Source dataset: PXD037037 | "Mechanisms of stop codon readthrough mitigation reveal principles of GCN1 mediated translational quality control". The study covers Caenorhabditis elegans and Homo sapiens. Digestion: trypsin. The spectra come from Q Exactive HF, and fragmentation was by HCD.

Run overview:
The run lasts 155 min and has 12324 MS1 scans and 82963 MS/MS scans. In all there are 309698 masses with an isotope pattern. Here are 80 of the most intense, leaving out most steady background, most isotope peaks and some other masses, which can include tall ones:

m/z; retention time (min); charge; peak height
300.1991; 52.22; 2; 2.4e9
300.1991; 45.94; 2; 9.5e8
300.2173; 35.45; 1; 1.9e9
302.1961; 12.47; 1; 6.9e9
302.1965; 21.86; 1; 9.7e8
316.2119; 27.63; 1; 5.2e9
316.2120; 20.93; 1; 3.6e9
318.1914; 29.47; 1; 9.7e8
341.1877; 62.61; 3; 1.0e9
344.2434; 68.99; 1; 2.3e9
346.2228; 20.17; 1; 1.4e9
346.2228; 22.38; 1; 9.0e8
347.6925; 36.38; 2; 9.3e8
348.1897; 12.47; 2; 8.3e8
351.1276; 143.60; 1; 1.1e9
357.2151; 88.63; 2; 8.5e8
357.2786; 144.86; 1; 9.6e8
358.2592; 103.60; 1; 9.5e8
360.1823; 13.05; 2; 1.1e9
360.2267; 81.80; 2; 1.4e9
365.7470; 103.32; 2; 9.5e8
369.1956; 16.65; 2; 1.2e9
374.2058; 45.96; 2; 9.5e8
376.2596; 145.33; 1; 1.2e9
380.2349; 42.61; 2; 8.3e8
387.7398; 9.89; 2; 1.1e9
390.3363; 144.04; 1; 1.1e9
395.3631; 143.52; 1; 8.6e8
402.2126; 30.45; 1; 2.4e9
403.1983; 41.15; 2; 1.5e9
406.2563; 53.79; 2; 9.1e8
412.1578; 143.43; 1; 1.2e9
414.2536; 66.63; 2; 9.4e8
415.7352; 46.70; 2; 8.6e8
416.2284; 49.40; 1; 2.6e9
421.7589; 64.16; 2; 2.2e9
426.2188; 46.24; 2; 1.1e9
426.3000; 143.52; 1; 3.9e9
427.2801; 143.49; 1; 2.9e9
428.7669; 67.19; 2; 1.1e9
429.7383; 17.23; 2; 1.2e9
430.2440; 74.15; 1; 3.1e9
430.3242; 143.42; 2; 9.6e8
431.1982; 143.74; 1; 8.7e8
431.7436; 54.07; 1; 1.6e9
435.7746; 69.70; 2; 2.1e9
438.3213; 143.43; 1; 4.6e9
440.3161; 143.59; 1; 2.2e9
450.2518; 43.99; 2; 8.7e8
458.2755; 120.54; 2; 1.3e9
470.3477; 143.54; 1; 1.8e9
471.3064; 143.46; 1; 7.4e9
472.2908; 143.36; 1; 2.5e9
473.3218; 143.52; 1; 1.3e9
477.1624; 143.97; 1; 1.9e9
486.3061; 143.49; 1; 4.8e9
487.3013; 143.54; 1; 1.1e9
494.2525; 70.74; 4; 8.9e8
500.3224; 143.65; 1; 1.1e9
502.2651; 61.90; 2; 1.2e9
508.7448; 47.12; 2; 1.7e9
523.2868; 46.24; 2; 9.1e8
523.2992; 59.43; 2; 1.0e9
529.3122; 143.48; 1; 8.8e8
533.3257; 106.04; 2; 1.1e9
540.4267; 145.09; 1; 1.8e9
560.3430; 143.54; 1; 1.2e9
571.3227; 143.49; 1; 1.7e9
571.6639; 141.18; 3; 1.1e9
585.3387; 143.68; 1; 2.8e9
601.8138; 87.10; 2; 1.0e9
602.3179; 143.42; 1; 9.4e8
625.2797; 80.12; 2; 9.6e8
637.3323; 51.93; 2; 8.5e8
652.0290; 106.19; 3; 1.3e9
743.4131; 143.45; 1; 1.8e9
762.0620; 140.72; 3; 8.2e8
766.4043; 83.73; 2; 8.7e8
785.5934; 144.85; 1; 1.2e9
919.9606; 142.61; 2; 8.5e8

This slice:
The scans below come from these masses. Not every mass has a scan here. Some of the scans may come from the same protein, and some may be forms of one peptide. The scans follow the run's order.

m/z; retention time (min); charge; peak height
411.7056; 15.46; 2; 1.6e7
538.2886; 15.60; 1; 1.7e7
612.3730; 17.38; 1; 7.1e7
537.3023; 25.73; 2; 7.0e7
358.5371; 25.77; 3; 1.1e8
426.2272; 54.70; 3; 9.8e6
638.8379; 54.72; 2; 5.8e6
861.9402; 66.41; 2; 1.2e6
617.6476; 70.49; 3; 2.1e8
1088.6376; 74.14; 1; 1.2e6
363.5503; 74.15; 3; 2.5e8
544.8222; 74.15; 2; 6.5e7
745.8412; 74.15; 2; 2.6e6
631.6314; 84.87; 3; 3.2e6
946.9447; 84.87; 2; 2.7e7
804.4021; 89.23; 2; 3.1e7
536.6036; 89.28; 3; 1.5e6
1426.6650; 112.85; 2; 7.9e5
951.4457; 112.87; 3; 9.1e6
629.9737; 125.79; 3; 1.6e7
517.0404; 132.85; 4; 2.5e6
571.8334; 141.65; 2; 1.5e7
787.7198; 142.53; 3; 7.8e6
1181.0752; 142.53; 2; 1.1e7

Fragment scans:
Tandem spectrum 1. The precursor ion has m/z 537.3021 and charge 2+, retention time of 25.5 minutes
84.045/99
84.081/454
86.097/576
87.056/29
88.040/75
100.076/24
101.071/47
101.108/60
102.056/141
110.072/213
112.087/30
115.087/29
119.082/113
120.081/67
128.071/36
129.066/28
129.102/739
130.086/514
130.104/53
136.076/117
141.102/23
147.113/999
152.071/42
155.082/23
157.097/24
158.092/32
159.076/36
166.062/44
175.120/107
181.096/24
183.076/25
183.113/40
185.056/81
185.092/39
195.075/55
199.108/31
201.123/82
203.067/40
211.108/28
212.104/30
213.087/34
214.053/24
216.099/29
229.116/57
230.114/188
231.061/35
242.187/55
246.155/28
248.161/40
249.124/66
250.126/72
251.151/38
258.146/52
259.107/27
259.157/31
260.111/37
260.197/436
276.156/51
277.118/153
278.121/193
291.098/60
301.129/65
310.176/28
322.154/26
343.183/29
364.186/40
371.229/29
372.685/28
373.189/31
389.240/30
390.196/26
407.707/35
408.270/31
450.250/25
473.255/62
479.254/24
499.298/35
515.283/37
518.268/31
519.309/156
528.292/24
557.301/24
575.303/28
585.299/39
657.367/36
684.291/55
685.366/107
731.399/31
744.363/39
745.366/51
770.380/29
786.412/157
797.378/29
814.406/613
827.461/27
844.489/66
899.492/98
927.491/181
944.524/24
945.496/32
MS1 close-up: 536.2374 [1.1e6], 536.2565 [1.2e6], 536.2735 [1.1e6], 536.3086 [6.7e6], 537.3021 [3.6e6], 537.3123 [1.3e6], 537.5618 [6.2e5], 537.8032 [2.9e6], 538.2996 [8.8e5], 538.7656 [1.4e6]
Candidates:
* TQIRGEELK (prob. 0.99)
Protein: Vitellogenin-6 (vit-6, P18948)
Interpreted peaks:
147.113 y1
129.102 y1-H2O
814.406 b7
86.097 immonium L/I
130.086 y1-NH3
84.081 immonium K-NH3
260.197 y2
230.114 b2
927.491 b8
786.412 a7
102.056 immonium E
685.366 b6
84.045 immonium E-H2O
899.492 a8
844.489 y7
101.108 immonium K
242.187 y2-H2O
130.104 y1-H2O iso1
101.071 immonium Q
657.367 a6
407.707 b7²⁺
499.298 b4
213.087 b2-NH3
731.399 y6
112.087 immonium R-NH3
212.104 b2-H2O
389.240 y3
797.378 b7-NH3
343.183 b6²⁺
371.229 y3-H2O
575.303 y5
827.461 y7-NH3
528.292 precursor-H2O²⁺

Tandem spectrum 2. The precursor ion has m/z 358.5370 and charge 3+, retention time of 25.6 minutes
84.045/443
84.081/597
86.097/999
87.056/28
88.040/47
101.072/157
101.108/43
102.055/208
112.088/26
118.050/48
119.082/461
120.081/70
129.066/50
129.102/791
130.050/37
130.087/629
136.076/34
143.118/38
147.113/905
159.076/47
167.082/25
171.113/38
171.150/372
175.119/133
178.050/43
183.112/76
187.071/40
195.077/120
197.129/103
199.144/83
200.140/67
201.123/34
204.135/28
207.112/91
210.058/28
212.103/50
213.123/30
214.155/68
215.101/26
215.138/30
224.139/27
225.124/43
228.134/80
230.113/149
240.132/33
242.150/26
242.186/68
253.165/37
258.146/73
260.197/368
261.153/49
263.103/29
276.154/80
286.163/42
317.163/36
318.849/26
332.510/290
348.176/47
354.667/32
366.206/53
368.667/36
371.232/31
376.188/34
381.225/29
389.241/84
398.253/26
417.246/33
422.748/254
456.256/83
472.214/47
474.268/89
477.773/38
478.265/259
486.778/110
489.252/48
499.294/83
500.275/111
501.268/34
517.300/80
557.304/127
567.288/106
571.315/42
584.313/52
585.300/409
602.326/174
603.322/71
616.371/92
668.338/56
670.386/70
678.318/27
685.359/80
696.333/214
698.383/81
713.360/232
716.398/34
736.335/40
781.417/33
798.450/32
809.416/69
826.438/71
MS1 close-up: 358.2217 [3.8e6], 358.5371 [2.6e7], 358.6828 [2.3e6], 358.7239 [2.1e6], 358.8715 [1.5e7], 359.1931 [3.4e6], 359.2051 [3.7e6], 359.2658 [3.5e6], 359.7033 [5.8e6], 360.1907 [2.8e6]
The same neutral mass as scan 1, in a different charge state and at about the same time. The peaks in common include scan 1's b2, b4, b6, y1, y2 and y3.
Candidates:
* TQIRGEELK (prob. 0.99)
Protein: Vitellogenin-6 (vit-6, P18948)
Interpreted peaks:
86.097 immonium L/I
147.113 y1
129.102 y1-H2O
130.087 y1-NH3
84.081 immonium K-NH3
84.045 immonium E-H2O
260.197 y2
478.265 y8-NH3²⁺
422.748 y7²⁺
102.055 immonium E
101.072 immonium Q
230.113 b2
500.275 y4-H2O
486.778 y8²⁺
389.241 y3
499.294 b4
456.256 internal IRGE
685.359 b6
242.186 y2-H2O
668.338 b6-NH3
366.206 y6²⁺
212.103 b2-H2O
472.214 internal RGEE
101.108 immonium K
477.773 y8-H2O²⁺
371.232 y3-H2O
112.088 immonium R-NH3
398.253 internal QIR

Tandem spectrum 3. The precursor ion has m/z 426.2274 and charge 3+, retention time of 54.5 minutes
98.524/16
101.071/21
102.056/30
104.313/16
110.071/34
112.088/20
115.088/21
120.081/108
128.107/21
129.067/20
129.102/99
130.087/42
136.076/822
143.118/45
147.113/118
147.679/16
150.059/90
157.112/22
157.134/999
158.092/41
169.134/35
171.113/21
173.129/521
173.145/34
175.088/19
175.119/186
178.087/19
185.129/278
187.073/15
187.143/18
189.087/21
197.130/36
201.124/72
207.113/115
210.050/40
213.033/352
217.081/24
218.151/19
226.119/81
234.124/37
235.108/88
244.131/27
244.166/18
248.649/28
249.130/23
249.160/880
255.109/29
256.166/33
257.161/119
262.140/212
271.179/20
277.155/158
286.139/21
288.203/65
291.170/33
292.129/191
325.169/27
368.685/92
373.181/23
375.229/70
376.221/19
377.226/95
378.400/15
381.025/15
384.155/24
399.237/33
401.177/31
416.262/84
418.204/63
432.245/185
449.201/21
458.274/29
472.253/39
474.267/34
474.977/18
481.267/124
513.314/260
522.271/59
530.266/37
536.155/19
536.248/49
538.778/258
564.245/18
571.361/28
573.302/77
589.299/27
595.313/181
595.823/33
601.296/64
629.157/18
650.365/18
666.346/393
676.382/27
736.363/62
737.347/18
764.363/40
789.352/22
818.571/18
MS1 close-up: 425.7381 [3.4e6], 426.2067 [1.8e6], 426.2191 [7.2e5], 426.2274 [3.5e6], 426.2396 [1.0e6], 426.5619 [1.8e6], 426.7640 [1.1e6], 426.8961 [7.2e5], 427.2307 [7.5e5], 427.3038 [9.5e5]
Candidates:
* SLDREYPQIR (prob. 0.99)
Protein: Vitellogenin-6 (vit-6, P18948)
Interpreted peaks:
136.076 immonium Y
173.129 a2
513.314 y4
538.778 y8²⁺
175.119 y1
481.267 y7²⁺
257.161 y4²⁺
416.262 y3
573.302 a5
201.124 b2
288.203 y2
601.296 b5
736.363 a6
158.092 y1-NH3
764.363 b6
472.253 b4
530.266 y8-NH3²⁺
399.237 y3-NH3
401.177 internal DRE
102.056 immonium E
248.649 y4-NH3²⁺
676.382 y5
101.071 immonium Q
271.179 y2-NH3
112.088 immonium R-NH3
564.245 internal DREY

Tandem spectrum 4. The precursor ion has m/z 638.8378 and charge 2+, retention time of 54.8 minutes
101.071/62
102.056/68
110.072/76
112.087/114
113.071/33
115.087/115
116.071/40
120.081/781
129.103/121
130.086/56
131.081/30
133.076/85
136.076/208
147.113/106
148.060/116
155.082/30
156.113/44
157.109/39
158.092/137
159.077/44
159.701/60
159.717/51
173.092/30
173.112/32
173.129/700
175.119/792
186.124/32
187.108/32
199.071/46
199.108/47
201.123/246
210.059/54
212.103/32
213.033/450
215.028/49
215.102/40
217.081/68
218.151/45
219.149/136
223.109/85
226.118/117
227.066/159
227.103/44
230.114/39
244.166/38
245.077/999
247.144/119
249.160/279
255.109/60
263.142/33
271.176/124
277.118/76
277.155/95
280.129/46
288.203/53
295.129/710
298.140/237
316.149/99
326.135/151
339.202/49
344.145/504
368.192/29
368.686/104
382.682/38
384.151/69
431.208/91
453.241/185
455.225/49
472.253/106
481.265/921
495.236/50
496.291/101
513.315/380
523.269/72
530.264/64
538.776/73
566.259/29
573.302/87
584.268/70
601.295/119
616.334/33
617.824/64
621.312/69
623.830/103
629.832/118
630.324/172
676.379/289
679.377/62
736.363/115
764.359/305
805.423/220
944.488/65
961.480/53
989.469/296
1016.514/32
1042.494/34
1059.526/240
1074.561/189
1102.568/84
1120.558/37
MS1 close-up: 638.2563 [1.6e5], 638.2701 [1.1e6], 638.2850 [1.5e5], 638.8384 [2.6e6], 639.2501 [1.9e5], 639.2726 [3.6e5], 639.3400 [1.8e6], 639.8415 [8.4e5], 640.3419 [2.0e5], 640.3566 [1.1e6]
Same neutral mass as scan 3, at another charge and at about the same time. The peaks in common include that scan's b5, b6, y1, y2, y4, y5, y7²⁺ and y8²⁺.
Candidates:
* SLDREYPQIR (prob. 0.99)
Protein: Vitellogenin-6 (vit-6, P18948)
Interpreted peaks:
481.265 y7²⁺
175.119 y1
173.129 a2
513.315 y4
764.359 b6
989.469 b8
676.379 y5
201.123 b2
1059.526 y8-NH3
298.140 b3-H2O
805.423 y6
136.076 immonium Y
630.324 precursor-NH3²⁺
158.092 y1-NH3
271.176 y2-NH3
601.295 b5
629.832 precursor-H2O²⁺
226.118 internal PQ
736.363 a6
112.087 immonium R-NH3
472.253 b4
496.291 y4-NH3
316.149 b3
431.208 b7²⁺
573.302 a5
538.776 y8²⁺
584.268 b5-NH3
102.056 immonium E
944.488 y7-NH3
530.264 y8-NH3²⁺
101.071 immonium Q
288.203 y2
961.480 a8
495.236 b8²⁺
455.225 b4-NH3
339.202 internal PQI
157.109 y1-H2O
382.682 b6²⁺

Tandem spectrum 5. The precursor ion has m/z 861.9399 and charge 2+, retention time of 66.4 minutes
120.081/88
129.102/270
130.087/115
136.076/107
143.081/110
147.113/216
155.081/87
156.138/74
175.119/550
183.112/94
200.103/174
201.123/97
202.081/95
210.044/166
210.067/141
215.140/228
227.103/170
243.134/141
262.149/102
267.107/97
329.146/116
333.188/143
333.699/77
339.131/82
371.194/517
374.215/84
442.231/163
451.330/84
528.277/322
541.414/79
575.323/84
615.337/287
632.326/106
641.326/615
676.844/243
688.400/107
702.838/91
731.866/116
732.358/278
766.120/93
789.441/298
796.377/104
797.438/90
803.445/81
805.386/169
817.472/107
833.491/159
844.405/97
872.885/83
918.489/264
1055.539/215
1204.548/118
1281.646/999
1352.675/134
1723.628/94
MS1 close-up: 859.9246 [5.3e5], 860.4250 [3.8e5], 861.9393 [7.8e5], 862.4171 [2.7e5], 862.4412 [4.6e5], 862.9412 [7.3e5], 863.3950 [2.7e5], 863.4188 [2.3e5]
Candidates:
* IEQAPEHETLLEASR (prob. 0.99)
Protein: Vitellogenin-6 (vit-6, P18948)
Interpreted peaks:
1281.646 y11
641.326 y11²⁺
175.119 y1
371.194 b3
528.277 y9²⁺
789.441 y7
732.358 y13-NH3²⁺
918.489 y8
676.844 y12²⁺
215.140 a2
1055.539 y9
200.103 internal QA
227.103 internal PE
805.386 b7
442.231 b4
333.188 y3
243.134 b2
1352.675 y12
731.866 y13-H2O²⁺
329.146 internal EQA
688.400 y6
632.326 y11-H2O²⁺
262.149 y2
267.107 internal EH
575.323 y5

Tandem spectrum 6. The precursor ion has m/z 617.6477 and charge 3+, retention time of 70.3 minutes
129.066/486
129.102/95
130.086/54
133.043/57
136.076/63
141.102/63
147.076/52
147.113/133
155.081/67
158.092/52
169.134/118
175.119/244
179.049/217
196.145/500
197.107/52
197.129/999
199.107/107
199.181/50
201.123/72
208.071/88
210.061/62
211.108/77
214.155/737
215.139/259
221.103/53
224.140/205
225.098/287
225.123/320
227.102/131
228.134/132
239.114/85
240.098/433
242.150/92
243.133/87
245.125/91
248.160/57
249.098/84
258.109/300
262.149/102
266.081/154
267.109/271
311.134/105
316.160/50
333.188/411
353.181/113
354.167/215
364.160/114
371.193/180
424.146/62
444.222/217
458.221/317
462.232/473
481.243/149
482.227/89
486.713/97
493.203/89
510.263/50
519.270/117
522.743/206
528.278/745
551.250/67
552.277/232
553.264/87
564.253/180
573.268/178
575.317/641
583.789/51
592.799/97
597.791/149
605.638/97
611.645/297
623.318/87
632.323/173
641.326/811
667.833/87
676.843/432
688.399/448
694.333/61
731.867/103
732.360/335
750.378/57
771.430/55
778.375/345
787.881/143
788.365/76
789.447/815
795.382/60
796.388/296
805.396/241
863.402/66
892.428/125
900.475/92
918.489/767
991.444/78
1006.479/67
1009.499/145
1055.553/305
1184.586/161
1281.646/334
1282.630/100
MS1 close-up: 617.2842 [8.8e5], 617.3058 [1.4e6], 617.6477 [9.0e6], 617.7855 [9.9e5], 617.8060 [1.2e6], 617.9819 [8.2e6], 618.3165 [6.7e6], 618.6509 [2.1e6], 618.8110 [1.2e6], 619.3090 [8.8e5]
Compared with scan 5, this peptide measures about 128.06 Da heavier. Shared peaks include that scan's y6, y7, y8, y9, y9²⁺, y11, y11²⁺ and y12²⁺. Shifted by that mass: scan 5's b2 to 371.193 (b3 here).
Candidates:
* QIEQAPEHETLLEASR (prob. 0.99)
Protein: Vitellogenin-6 (vit-6, P18948)
Interpreted peaks:
197.129 internal TL-H2O
789.447 y7
641.326 y11²⁺
918.489 y8
528.278 y9²⁺
214.155 a2
575.317 y5
462.232 y4
688.399 y6
240.098 internal EQ-H2O
676.843 y12²⁺
333.188 y3
778.375 b7-H2O
732.360 y13-NH3²⁺
1281.646 y11
225.123 b2-NH3
458.221 b8-H2O²⁺
1055.553 y9
258.109 internal EQ
611.645 precursor-H2O³⁺
796.388 b7
267.109 internal EH
215.139 internal TL
175.119 y1
805.396 y14²⁺
552.277 b5-H2O
444.222 y4-H2O
354.167 b3-NH3
522.743 b9-H2O²⁺
224.140 b2-H2O
371.193 b3
573.268 b10-H2O²⁺
632.323 y11-H2O²⁺
1184.586 y10
481.243 b4-H2O
227.102 internal PE
519.270 y9-H2O²⁺
364.160 internal PEH
353.181 b3-H2O
199.107 internal PE-CO
731.867 y13-H2O²⁺
262.149 y2
592.799 y10²⁺
242.150 b2
900.475 y8-H2O
245.125 y2-NH3
493.203 internal PEHE
482.227 b4-NH3
667.833 y12-H2O²⁺
243.133 internal IE
553.264 b5-NH3
239.114 internal EH-CO
249.098 internal EH-H2O
771.430 y7-H2O
158.092 y1-NH3
583.789 y10-H2O²⁺
316.160 y3-NH3

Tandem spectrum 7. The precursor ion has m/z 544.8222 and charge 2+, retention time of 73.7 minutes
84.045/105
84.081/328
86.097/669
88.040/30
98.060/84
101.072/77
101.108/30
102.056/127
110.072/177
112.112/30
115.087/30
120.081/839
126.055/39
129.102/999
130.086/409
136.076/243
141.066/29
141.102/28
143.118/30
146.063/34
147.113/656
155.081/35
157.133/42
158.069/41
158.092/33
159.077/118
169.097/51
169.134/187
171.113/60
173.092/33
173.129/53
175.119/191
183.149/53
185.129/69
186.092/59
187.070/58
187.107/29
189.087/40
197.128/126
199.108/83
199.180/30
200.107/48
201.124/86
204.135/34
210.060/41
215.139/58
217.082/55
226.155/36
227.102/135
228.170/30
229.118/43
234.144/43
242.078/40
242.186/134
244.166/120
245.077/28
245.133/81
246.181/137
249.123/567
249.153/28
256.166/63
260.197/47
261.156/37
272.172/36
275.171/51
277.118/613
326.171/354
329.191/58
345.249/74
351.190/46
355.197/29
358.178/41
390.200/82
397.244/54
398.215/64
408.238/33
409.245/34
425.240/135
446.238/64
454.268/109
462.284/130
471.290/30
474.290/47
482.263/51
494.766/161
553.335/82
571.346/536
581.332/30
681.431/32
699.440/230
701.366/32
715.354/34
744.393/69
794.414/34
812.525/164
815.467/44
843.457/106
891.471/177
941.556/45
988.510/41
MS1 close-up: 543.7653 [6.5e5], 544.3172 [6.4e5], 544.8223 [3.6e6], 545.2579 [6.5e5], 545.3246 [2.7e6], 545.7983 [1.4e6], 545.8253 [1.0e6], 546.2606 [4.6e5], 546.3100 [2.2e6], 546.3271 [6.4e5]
Candidates:
* FEIKPEVVK (prob. 0.99)
Protein: Vitellogenin-6 (vit-6, P18948)
Interpreted peaks:
129.102 y1-H2O
120.081 immonium F
86.097 immonium L/I
147.113 y1
277.118 b2
249.123 a2
571.346 y5
130.086 y1-NH3
326.171 internal PEV
84.081 immonium K-NH3
699.440 y6
812.525 y7
246.181 y2
227.102 internal PE
425.240 internal PEVV
242.186 internal IK
462.284 y8-H2O²⁺
102.056 immonium E
454.268 internal KPEV
843.457 b7
84.045 immonium E-H2O
201.124 internal EV-CO
199.108 internal PE-CO
390.200 b3
553.335 y5-H2O
345.249 y3
744.393 b6
474.290 y4
815.467 a7
229.118 internal EV
226.155 internal KP
681.431 y6-H2O
228.170 y2-H2O
471.290 y8²⁺
101.108 immonium K
355.197 internal KPE

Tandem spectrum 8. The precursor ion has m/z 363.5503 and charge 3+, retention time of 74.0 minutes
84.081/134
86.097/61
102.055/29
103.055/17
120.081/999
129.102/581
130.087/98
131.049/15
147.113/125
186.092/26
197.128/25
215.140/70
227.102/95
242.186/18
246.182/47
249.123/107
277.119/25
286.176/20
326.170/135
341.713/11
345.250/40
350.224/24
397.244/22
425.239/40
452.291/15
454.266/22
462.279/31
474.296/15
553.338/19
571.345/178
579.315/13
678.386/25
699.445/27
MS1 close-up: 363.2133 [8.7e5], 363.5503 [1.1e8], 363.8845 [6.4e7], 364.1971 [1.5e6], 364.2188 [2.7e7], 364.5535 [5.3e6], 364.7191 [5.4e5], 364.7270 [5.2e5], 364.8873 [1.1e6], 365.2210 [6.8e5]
The same neutral mass as scan 7, in a different charge state and at about the same time. The peaks in common include that scan's b2, y1, y2, y3, y4, y5 and y6.
Candidates:
* FEIKPEVVK (prob. 0.99)
Protein: Vitellogenin-6 (vit-6, P18948)
Interpreted peaks:
120.081 immonium F
129.102 y1-H2O
571.345 y5
326.170 internal PEV
84.081 immonium K-NH3
147.113 y1
249.123 a2
130.087 y1-NH3
227.102 internal PE
86.097 immonium L/I
246.182 y2
345.250 y3
425.239 internal PEVV
462.279 y8-H2O²⁺
102.055 immonium E
699.445 y6
277.119 b2
350.224 y6²⁺
454.266 internal KPEV
286.176 y5²⁺
553.338 y5-H2O
242.186 internal IK
474.296 y4
341.713 y6-NH3²⁺

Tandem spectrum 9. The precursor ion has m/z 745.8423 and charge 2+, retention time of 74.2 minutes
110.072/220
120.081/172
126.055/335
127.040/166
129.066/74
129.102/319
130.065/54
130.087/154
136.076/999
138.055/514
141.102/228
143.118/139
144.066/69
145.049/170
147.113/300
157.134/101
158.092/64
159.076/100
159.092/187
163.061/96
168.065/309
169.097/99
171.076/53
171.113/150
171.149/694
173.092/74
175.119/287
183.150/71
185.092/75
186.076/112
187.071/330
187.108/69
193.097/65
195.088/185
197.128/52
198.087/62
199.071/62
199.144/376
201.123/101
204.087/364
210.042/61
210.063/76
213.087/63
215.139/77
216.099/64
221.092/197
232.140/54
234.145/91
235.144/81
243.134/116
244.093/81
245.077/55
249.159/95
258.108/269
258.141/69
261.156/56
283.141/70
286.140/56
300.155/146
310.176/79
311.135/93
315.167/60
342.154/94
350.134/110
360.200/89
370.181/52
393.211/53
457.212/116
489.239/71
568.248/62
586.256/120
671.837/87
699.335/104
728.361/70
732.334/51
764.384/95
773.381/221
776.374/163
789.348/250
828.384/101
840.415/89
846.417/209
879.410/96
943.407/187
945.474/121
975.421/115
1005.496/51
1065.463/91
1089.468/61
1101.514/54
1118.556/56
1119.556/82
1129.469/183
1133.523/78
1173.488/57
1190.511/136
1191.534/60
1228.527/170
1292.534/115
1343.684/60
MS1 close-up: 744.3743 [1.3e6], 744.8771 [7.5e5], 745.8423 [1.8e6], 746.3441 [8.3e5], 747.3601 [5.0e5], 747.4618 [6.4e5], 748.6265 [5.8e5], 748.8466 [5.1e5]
Candidates:
* VVYGEN[Deamidated]EIEM[Oxidation]YK (prob. 0.99)
Protein: Vitellogenin-6 (vit-6, P18948)
Interpreted peaks:
136.076 immonium Y
171.149 a2
199.144 b2
129.102 y1-H2O
147.113 y1
943.407 y7
1129.469 y9
130.087 y1-NH3
586.256 y4
457.212 y3
1292.534 y10
350.134 internal YGE
699.335 y5
828.384 y6
879.410 y7-CH4SO
764.384 y6-CH4SO
310.176 y2
568.248 y4-H2O
393.211 y3-CH4SO

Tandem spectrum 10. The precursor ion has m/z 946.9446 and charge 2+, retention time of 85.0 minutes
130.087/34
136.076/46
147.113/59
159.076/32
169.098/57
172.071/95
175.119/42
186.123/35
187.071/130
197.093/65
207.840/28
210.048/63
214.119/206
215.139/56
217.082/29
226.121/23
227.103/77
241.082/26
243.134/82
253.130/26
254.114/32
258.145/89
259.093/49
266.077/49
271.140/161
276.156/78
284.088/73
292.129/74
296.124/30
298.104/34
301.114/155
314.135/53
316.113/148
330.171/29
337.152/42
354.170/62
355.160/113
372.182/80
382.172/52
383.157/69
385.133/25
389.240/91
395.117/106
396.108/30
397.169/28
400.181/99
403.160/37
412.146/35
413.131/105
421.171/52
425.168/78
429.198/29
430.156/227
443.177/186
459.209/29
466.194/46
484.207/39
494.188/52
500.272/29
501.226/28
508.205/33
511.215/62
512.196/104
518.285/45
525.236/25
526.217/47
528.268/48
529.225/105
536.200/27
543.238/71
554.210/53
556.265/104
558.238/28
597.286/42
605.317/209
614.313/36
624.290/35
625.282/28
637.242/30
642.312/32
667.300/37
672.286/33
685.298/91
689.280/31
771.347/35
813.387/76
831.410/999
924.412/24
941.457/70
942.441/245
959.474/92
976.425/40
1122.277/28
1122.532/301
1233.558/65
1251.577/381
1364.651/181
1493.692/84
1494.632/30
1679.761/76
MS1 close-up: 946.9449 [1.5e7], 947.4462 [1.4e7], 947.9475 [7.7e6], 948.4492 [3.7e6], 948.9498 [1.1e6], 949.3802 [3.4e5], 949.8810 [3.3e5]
Candidates:
* VNGEEIEYQPESEIEK (prob. 0.99)
Protein: Vitellogenin-6 (vit-6, P18948)
Interpreted peaks:
831.410 y7
1251.577 y10
1122.532 y9
942.441 y8-NH3
430.156 internal NGEE
605.317 y5
214.119 b2
443.177 internal PESE
1364.651 y11
271.140 b3
301.114 internal NGE
316.113 internal GEE
187.071 internal GE
355.160 internal QPE
529.225 b5
556.265 internal PESEI
512.196 b5-NH3
400.181 b4
172.071 internal NG
959.474 y8
389.240 y3
258.145 y2-H2O
1493.692 y12
243.134 internal EI
276.156 y2
227.103 internal PE
1679.761 y14
292.129 internal YQ
941.457 y8-H2O
383.157 b4-NH3
1233.558 y10-H2O
197.093 b2-NH3
511.215 b5-H2O
147.113 y1
215.139 internal EI-CO
314.135 internal PES
421.171 internal EYQ
382.172 b4-H2O
259.093 internal EE
136.076 immonium Y
518.285 y4
337.152 internal QPE-H2O
403.160 internal EYQ-H2O
614.313 a6
771.347 b7
186.123 a2
624.290 b6-H2O
298.104 internal GEE-H2O
130.087 y1-NH3
159.076 internal GE-CO
642.312 b6
254.114 b3-NH3
296.124 internal PES-H2O
429.198 internal GEEI
459.209 internal ESEI
500.272 y4-H2O
217.082 internal ES
625.282 b6-NH3
241.082 internal EE-H2O
253.130 b3-H2O
226.121 internal QP

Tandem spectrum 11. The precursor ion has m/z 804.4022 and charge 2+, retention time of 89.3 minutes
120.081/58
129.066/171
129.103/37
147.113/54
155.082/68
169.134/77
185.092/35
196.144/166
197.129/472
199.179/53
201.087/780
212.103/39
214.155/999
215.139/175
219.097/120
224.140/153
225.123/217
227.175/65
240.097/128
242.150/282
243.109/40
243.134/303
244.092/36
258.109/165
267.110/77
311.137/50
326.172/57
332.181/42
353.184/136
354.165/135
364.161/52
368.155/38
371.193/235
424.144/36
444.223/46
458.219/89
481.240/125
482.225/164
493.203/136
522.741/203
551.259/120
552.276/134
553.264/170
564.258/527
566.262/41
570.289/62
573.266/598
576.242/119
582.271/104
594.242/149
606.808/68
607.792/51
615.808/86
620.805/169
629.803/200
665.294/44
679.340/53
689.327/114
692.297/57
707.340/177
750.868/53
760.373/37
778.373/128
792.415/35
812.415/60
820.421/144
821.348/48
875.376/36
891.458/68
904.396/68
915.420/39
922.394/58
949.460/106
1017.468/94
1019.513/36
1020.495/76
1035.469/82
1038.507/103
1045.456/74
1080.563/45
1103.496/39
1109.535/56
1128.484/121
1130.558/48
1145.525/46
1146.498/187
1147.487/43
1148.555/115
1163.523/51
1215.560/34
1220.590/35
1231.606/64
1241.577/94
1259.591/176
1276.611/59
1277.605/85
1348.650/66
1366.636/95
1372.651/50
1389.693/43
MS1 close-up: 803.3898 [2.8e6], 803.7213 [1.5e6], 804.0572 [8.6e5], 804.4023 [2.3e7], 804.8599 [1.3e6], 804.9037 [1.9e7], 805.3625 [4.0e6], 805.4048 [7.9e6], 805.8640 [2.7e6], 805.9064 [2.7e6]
Against scan 6, the neutral mass is about 243.13 Da lighter. Recurring here: that scan's b2 and b3. Shifted by that mass: scan 6's y4 to 219.097 (y2 here), y5 to 332.181 (y3 here), y9 to 812.415 (y7 here), y11 to 1038.507 (y9 here).
Candidates:
* QIEQAPEHETLLEA (prob. 0.99)
Protein: Vitellogenin-6 (vit-6, P18948)
Interpreted peaks:
214.155 a2
201.087 y2-H2O
573.266 b10-H2O²⁺
197.129 internal TL-H2O
243.134 internal IE
242.150 b2
371.193 b3
225.123 b2-NH3
522.741 b9-H2O²⁺
629.803 b11-H2O²⁺
1146.498 b10-NH3
1259.591 b11-NH3
215.139 internal TL
553.264 b5-NH3
258.109 internal EQ
482.225 b4-NH3
224.140 b2-H2O
493.203 internal PEHE
353.184 b3-H2O
354.165 b3-NH3
552.276 b5-H2O
240.097 internal EQ-H2O
778.373 b7-H2O
481.240 b4-H2O
219.097 y2
582.271 b10²⁺
1038.507 y9
1366.636 y12
458.219 b8-H2O²⁺
1277.605 b11 iso1
267.110 internal EH
1020.495 y9-H2O
1045.456 b9-NH3
1348.650 y12-H2O
227.175 internal LL
570.289 b5
812.415 y7
1276.611 b11
1109.535 y10
750.868 b13-H2O²⁺
199.179 internal LL-CO
364.161 internal PEH
1163.523 b10
1372.651 b12-NH3
1145.525 b10-H2O
1389.693 b12
332.181 y3
915.420 b8-H2O
368.155 internal HET
1220.590 y11-NH3

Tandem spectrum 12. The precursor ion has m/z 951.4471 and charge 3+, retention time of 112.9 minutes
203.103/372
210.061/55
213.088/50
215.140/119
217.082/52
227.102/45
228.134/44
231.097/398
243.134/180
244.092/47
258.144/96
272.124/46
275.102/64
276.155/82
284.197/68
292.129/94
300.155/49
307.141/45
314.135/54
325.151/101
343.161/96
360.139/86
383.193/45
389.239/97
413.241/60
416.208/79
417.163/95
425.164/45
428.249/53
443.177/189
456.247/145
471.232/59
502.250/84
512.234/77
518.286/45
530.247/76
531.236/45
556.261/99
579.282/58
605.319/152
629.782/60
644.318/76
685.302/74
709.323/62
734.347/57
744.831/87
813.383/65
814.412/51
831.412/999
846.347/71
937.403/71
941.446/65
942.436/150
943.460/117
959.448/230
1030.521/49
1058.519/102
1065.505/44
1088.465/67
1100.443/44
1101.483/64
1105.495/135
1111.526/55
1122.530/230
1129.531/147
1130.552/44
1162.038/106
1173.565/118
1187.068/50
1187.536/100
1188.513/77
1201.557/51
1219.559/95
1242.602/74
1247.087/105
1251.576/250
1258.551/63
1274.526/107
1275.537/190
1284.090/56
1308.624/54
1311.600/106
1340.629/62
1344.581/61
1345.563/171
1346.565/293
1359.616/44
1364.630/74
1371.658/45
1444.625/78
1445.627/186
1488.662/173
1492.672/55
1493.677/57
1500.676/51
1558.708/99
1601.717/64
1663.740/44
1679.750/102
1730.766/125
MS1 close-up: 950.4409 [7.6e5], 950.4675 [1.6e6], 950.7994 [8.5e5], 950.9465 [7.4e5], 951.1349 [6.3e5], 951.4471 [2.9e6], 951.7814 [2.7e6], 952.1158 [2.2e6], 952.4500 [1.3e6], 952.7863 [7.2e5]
Compared with scan 10, the neutral mass is about 959.44 Da heavier. Shared peaks include that scan's y3, y4, y5, y7, y9, y10, y12 and y14. Shifted by that mass: that scan's b2 to 1173.565 (b10 here), b4 to 1359.616 (b12 here), b5 to 1488.662 (b13 here), b7 to 1730.766 (b15 here).
Candidates:
* TEEGLIC[Carbamidomethyl]RVN[Deamidated]GEEIEYQPESEIEK (prob. 0.98)
Protein: Vitellogenin-6 (vit-6, P18948)
Interpreted peaks:
831.412 y7
231.097 b2
203.103 a2
1251.576 y10
959.448 b8
1122.530 y9
443.177 internal PESE
243.134 internal EI
1488.662 b13
605.319 y5
942.436 b8-NH3
1105.495 y18²⁺
1730.766 b15
215.140 internal EI-CO
1173.565 b10
1162.038 y19²⁺
1311.600 y22²⁺
1247.087 y21²⁺
1679.750 y14
1058.519 b9
556.261 internal PESEI
389.239 y3
258.144 y2-H2O
417.163 b4
292.129 internal YQ
744.831 b13²⁺
360.139 b3
502.250 a5
276.155 y2
416.208 y7²⁺
512.234 b5-H2O
530.247 b5
685.302 internal PESEIE
284.197 internal GLI
941.446 b8-H2O
813.383 y7-H2O
1601.717 b14
1344.581 b23-H2O²⁺
413.241 internal EGLI
471.232 b8-H2O²⁺
734.347 y6
1493.677 y12
314.135 internal PES
217.082 internal ES
213.088 b2-H2O
300.155 internal EGL
272.124 internal VN[Deamidated]G
227.102 internal PE
518.286 y4
531.236 internal C[Carbamidomethyl]RVN[Deamidated]
1359.616 b12

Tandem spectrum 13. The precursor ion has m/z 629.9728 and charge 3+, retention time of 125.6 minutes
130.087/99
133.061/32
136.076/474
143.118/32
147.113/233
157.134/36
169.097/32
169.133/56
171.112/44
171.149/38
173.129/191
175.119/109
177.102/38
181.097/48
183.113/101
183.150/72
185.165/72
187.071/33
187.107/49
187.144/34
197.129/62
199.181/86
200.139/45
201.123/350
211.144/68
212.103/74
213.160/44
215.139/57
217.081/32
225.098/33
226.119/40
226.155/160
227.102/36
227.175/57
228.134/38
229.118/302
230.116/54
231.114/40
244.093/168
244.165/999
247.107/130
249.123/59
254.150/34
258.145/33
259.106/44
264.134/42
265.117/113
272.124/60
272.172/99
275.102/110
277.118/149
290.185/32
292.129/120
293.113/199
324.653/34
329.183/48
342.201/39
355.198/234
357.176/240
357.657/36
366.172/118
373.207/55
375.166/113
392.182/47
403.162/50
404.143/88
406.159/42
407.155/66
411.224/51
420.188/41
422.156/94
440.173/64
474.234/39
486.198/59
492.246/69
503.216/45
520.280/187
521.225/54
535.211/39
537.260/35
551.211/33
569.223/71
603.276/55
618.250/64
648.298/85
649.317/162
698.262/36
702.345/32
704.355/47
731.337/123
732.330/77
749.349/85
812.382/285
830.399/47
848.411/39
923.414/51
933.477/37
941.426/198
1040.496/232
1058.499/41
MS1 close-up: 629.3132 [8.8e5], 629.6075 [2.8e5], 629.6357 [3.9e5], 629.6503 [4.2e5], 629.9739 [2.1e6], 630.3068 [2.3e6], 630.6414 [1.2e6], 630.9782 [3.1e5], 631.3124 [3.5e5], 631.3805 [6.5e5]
Candidates:
* LDQYQTVVEYEFEPK (prob. 0.99)
Protein: Vitellogenin-6 (vit-6, P18948)
Interpreted peaks:
244.165 y2
136.076 immonium Y
201.123 a2
229.118 b2
812.382 y6
357.176 b3
355.198 y3-H2O
147.113 y1
1040.496 y8
293.113 internal EY
941.426 y7
520.280 y4
244.093 internal DQ
649.317 y5
226.155 y2-H2O
277.118 internal EF
731.337 b6-H2O
292.129 internal QY
265.117 internal EY-CO
275.102 internal EY-H2O
130.087 y1-NH3
422.156 internal EYE
404.143 internal EYE-H2O
648.298 b5
749.349 b6
569.223 internal EYEF
492.246 internal YQTV
407.155 internal DQY
249.123 internal EF-CO
373.207 y3
521.225 internal VEYE
923.414 y7-H2O
187.107 y3²⁺
329.183 a3
392.182 internal VEY
830.399 y13²⁺
503.216 b4-NH3
259.106 internal EF-H2O
406.159 internal EFE
264.134 internal QY-CO
420.188 internal QYQ
535.211 internal DQYQ
848.411 b7
227.102 internal EP

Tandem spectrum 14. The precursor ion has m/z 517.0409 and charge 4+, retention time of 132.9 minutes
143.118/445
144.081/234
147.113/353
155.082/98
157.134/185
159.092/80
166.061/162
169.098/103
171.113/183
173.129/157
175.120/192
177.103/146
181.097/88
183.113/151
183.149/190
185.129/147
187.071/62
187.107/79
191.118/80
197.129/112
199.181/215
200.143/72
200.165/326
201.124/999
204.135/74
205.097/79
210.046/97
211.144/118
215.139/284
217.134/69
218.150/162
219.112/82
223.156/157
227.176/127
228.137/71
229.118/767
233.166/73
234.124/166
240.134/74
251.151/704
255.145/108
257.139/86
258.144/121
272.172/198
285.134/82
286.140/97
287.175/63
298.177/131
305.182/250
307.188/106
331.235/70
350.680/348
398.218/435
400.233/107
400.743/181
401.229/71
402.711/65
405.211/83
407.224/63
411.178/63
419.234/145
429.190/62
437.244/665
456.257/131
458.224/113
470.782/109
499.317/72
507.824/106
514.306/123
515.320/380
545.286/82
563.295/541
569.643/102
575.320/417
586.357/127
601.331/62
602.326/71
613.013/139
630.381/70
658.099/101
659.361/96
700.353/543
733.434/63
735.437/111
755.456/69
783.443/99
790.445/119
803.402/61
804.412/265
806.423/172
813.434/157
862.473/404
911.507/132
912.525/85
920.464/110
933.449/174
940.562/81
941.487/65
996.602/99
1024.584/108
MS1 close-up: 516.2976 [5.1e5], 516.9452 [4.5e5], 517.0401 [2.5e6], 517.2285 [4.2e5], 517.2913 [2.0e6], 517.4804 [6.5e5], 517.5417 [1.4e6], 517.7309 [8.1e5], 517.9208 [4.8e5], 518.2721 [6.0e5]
Candidates:
* VELPFRLPTAQIHYQPR (prob. 0.99)
Protein: Vitellogenin-6 (vit-6, P18948)
Interpreted peaks:
201.124 a2
229.118 b2
700.353 y5
563.295 y4
575.320 y14³⁺
862.473 y14²⁺
350.680 y5²⁺
272.172 y2
175.120 y1
234.124 y5³⁺
813.434 y6
613.013 y15³⁺
255.145 y2-NH3
400.233 y3
545.286 y4-H2O
401.229 internal PFR
941.487 y7
407.224 y6²⁺
429.190 internal HYQ

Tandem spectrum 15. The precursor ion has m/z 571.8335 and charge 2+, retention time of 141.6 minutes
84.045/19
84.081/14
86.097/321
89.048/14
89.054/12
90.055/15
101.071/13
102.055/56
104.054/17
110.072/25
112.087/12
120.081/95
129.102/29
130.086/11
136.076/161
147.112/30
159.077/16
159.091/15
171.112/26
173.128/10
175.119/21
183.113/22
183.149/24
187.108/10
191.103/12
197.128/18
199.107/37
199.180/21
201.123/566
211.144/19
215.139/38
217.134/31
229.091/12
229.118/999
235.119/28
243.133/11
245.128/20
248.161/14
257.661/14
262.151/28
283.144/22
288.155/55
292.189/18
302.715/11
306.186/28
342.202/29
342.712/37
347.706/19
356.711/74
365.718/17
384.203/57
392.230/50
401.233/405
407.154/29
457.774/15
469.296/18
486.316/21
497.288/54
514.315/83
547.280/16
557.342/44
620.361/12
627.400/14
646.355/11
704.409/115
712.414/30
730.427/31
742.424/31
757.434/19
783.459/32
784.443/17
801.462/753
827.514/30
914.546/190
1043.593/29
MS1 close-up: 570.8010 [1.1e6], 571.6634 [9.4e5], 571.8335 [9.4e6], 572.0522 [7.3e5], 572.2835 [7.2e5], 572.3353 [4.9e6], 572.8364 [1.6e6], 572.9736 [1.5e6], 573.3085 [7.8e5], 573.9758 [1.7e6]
Candidates:
* VELPFRLPTA (prob. 0.99)
Protein: Vitellogenin-6 (vit-6, P18948)
Interpreted peaks:
229.118 b2
801.462 y7
201.123 a2
86.097 immonium L/I
914.546 y8
704.409 y6
120.081 immonium F
514.315 internal LPFR
102.055 immonium E
288.155 y3
392.230 y7-H2O²⁺
557.342 y5
215.139 internal EL-CO
199.107 internal PT
783.459 y7-H2O
217.134 internal PF-CO
742.424 b6
712.414 internal PFRLPT
1043.593 y9
342.202 b3
171.112 internal PT-CO
183.149 internal LP-CO
245.128 internal PF
211.144 internal LP
84.045 immonium E-H2O
457.774 y8²⁺
90.055 y1
112.087 immonium R-NH3
191.103 y2
243.133 internal EL

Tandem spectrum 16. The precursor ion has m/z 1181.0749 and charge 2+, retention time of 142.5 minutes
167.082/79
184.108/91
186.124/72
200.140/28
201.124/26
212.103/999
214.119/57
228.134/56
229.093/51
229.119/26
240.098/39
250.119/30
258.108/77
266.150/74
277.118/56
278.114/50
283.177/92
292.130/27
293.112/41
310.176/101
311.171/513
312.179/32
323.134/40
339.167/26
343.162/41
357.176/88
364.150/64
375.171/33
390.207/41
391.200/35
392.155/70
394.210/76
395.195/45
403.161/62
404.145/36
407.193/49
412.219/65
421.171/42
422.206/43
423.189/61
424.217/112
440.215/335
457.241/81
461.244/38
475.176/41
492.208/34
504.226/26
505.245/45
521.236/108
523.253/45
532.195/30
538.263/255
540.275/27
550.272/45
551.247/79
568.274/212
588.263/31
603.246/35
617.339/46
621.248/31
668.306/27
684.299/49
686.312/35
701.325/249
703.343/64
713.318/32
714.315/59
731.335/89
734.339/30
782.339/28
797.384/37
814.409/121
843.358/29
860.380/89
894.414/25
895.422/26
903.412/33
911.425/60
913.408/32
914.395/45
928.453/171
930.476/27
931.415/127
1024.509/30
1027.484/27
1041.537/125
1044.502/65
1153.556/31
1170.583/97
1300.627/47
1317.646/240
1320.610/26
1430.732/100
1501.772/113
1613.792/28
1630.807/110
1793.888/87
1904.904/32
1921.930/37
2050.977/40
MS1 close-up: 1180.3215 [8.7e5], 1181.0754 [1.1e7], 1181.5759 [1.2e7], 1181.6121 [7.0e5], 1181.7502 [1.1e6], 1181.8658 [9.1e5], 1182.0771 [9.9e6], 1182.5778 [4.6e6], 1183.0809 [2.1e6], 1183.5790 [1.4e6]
Candidates:
* PNVEQYEAIFELNLYNNYK (prob. 0.98)
Protein: Vitellogenin-6 (vit-6, P18948)
Interpreted peaks:
212.103 b2
311.171 b3
440.215 b4
538.263 y4
701.325 y5
1317.646 y10
568.274 b5
928.453 y7
931.415 b8
1041.537 y8
814.409 y6
1501.772 y12
424.217 y3
1630.807 y13
521.236 y4-NH3
310.176 y2
1430.732 y11
1170.583 y9
283.177 a3
184.108 a2
860.380 b7
731.335 b6
357.176 internal VEQ
1793.888 y14
551.247 b5-NH3
258.108 internal EQ
186.124 internal NV-CO
392.155 internal YNN
412.219 a4
1044.502 b9
703.343 a6
364.150 internal YEA
403.161 internal EQY-H2O
423.189 b4-NH3
911.425 y7-NH3
714.315 b6-NH3
214.119 internal NV
228.134 internal LN
277.118 internal FE
229.093 internal NN
278.114 internal YN
407.193 y3-NH3
684.299 y5-NH3
1300.627 y10-NH3
914.395 b8-NH3
422.206 b4-H2O
421.171 internal EQY
343.162 internal NVE
293.112 internal YE
2050.977 y16
240.098 internal EQ-H2O
797.384 y6-NH3
1921.930 y15
391.200 internal NLY
492.208 internal QYEA
713.318 b6-H2O
1904.904 y15-NH3
913.408 b8-H2O
1153.556 y9-NH3
1024.509 y8-NH3
250.119 internal YN-CO
843.358 b7-NH3
200.140 internal LN-CO
1613.792 y13-NH3
292.130 internal QY
540.275 a5
339.167 internal VEQ-H2O
229.119 internal VE
1320.610 b11
201.124 internal VE-CO

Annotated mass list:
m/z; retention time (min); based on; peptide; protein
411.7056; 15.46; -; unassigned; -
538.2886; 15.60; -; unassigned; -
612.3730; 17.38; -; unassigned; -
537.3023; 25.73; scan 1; TQIRGEELK; vit-6
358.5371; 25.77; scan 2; TQIRGEELK; vit-6
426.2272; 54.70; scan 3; SLDREYPQIR; vit-6
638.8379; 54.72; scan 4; SLDREYPQIR; vit-6
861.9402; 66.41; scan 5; IEQAPEHETLLEASR; vit-6
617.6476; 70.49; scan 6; QIEQAPEHETLLEASR; vit-6
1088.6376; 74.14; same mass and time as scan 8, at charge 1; FEIKPEVVK; vit-6
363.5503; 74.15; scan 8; FEIKPEVVK; vit-6
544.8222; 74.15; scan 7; FEIKPEVVK; vit-6
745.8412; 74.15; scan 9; VVYGEN[Deamidated]EIEM[Oxidation]YK; vit-6
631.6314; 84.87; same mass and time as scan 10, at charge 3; VNGEEIEYQPESEIEK; vit-6
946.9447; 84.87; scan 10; VNGEEIEYQPESEIEK; vit-6
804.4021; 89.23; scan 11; QIEQAPEHETLLEA; vit-6
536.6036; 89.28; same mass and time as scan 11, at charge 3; QIEQAPEHETLLEA; vit-6
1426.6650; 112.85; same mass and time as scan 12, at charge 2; TEEGLIC[Carbamidomethyl]RVN[Deamidated]GEEIEYQPESEIEK; vit-6
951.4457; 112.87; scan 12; TEEGLIC[Carbamidomethyl]RVN[Deamidated]GEEIEYQPESEIEK; vit-6
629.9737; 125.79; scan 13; LDQYQTVVEYEFEPK; vit-6
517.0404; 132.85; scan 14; VELPFRLPTAQIHYQPR; vit-6
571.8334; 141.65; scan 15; VELPFRLPTA; vit-6
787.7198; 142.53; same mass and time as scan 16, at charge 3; PNVEQYEAIFELNLYNNYK; vit-6
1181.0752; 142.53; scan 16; PNVEQYEAIFELNLYNNYK; vit-6

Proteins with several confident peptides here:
- Scans 1, 2, 3, 4, 5, 6, 7, 8, 9, 10, 11, 12, 13, 14, 15 and 16: 13 peptides of Vitellogenin-6 (vit-6, P18948). These scans cover residues 1010-1019, 1047-1065, 1117-1125, 1141-1149, 1205-1235, 1303-1319 and 1399-1434 of its 1651 residues.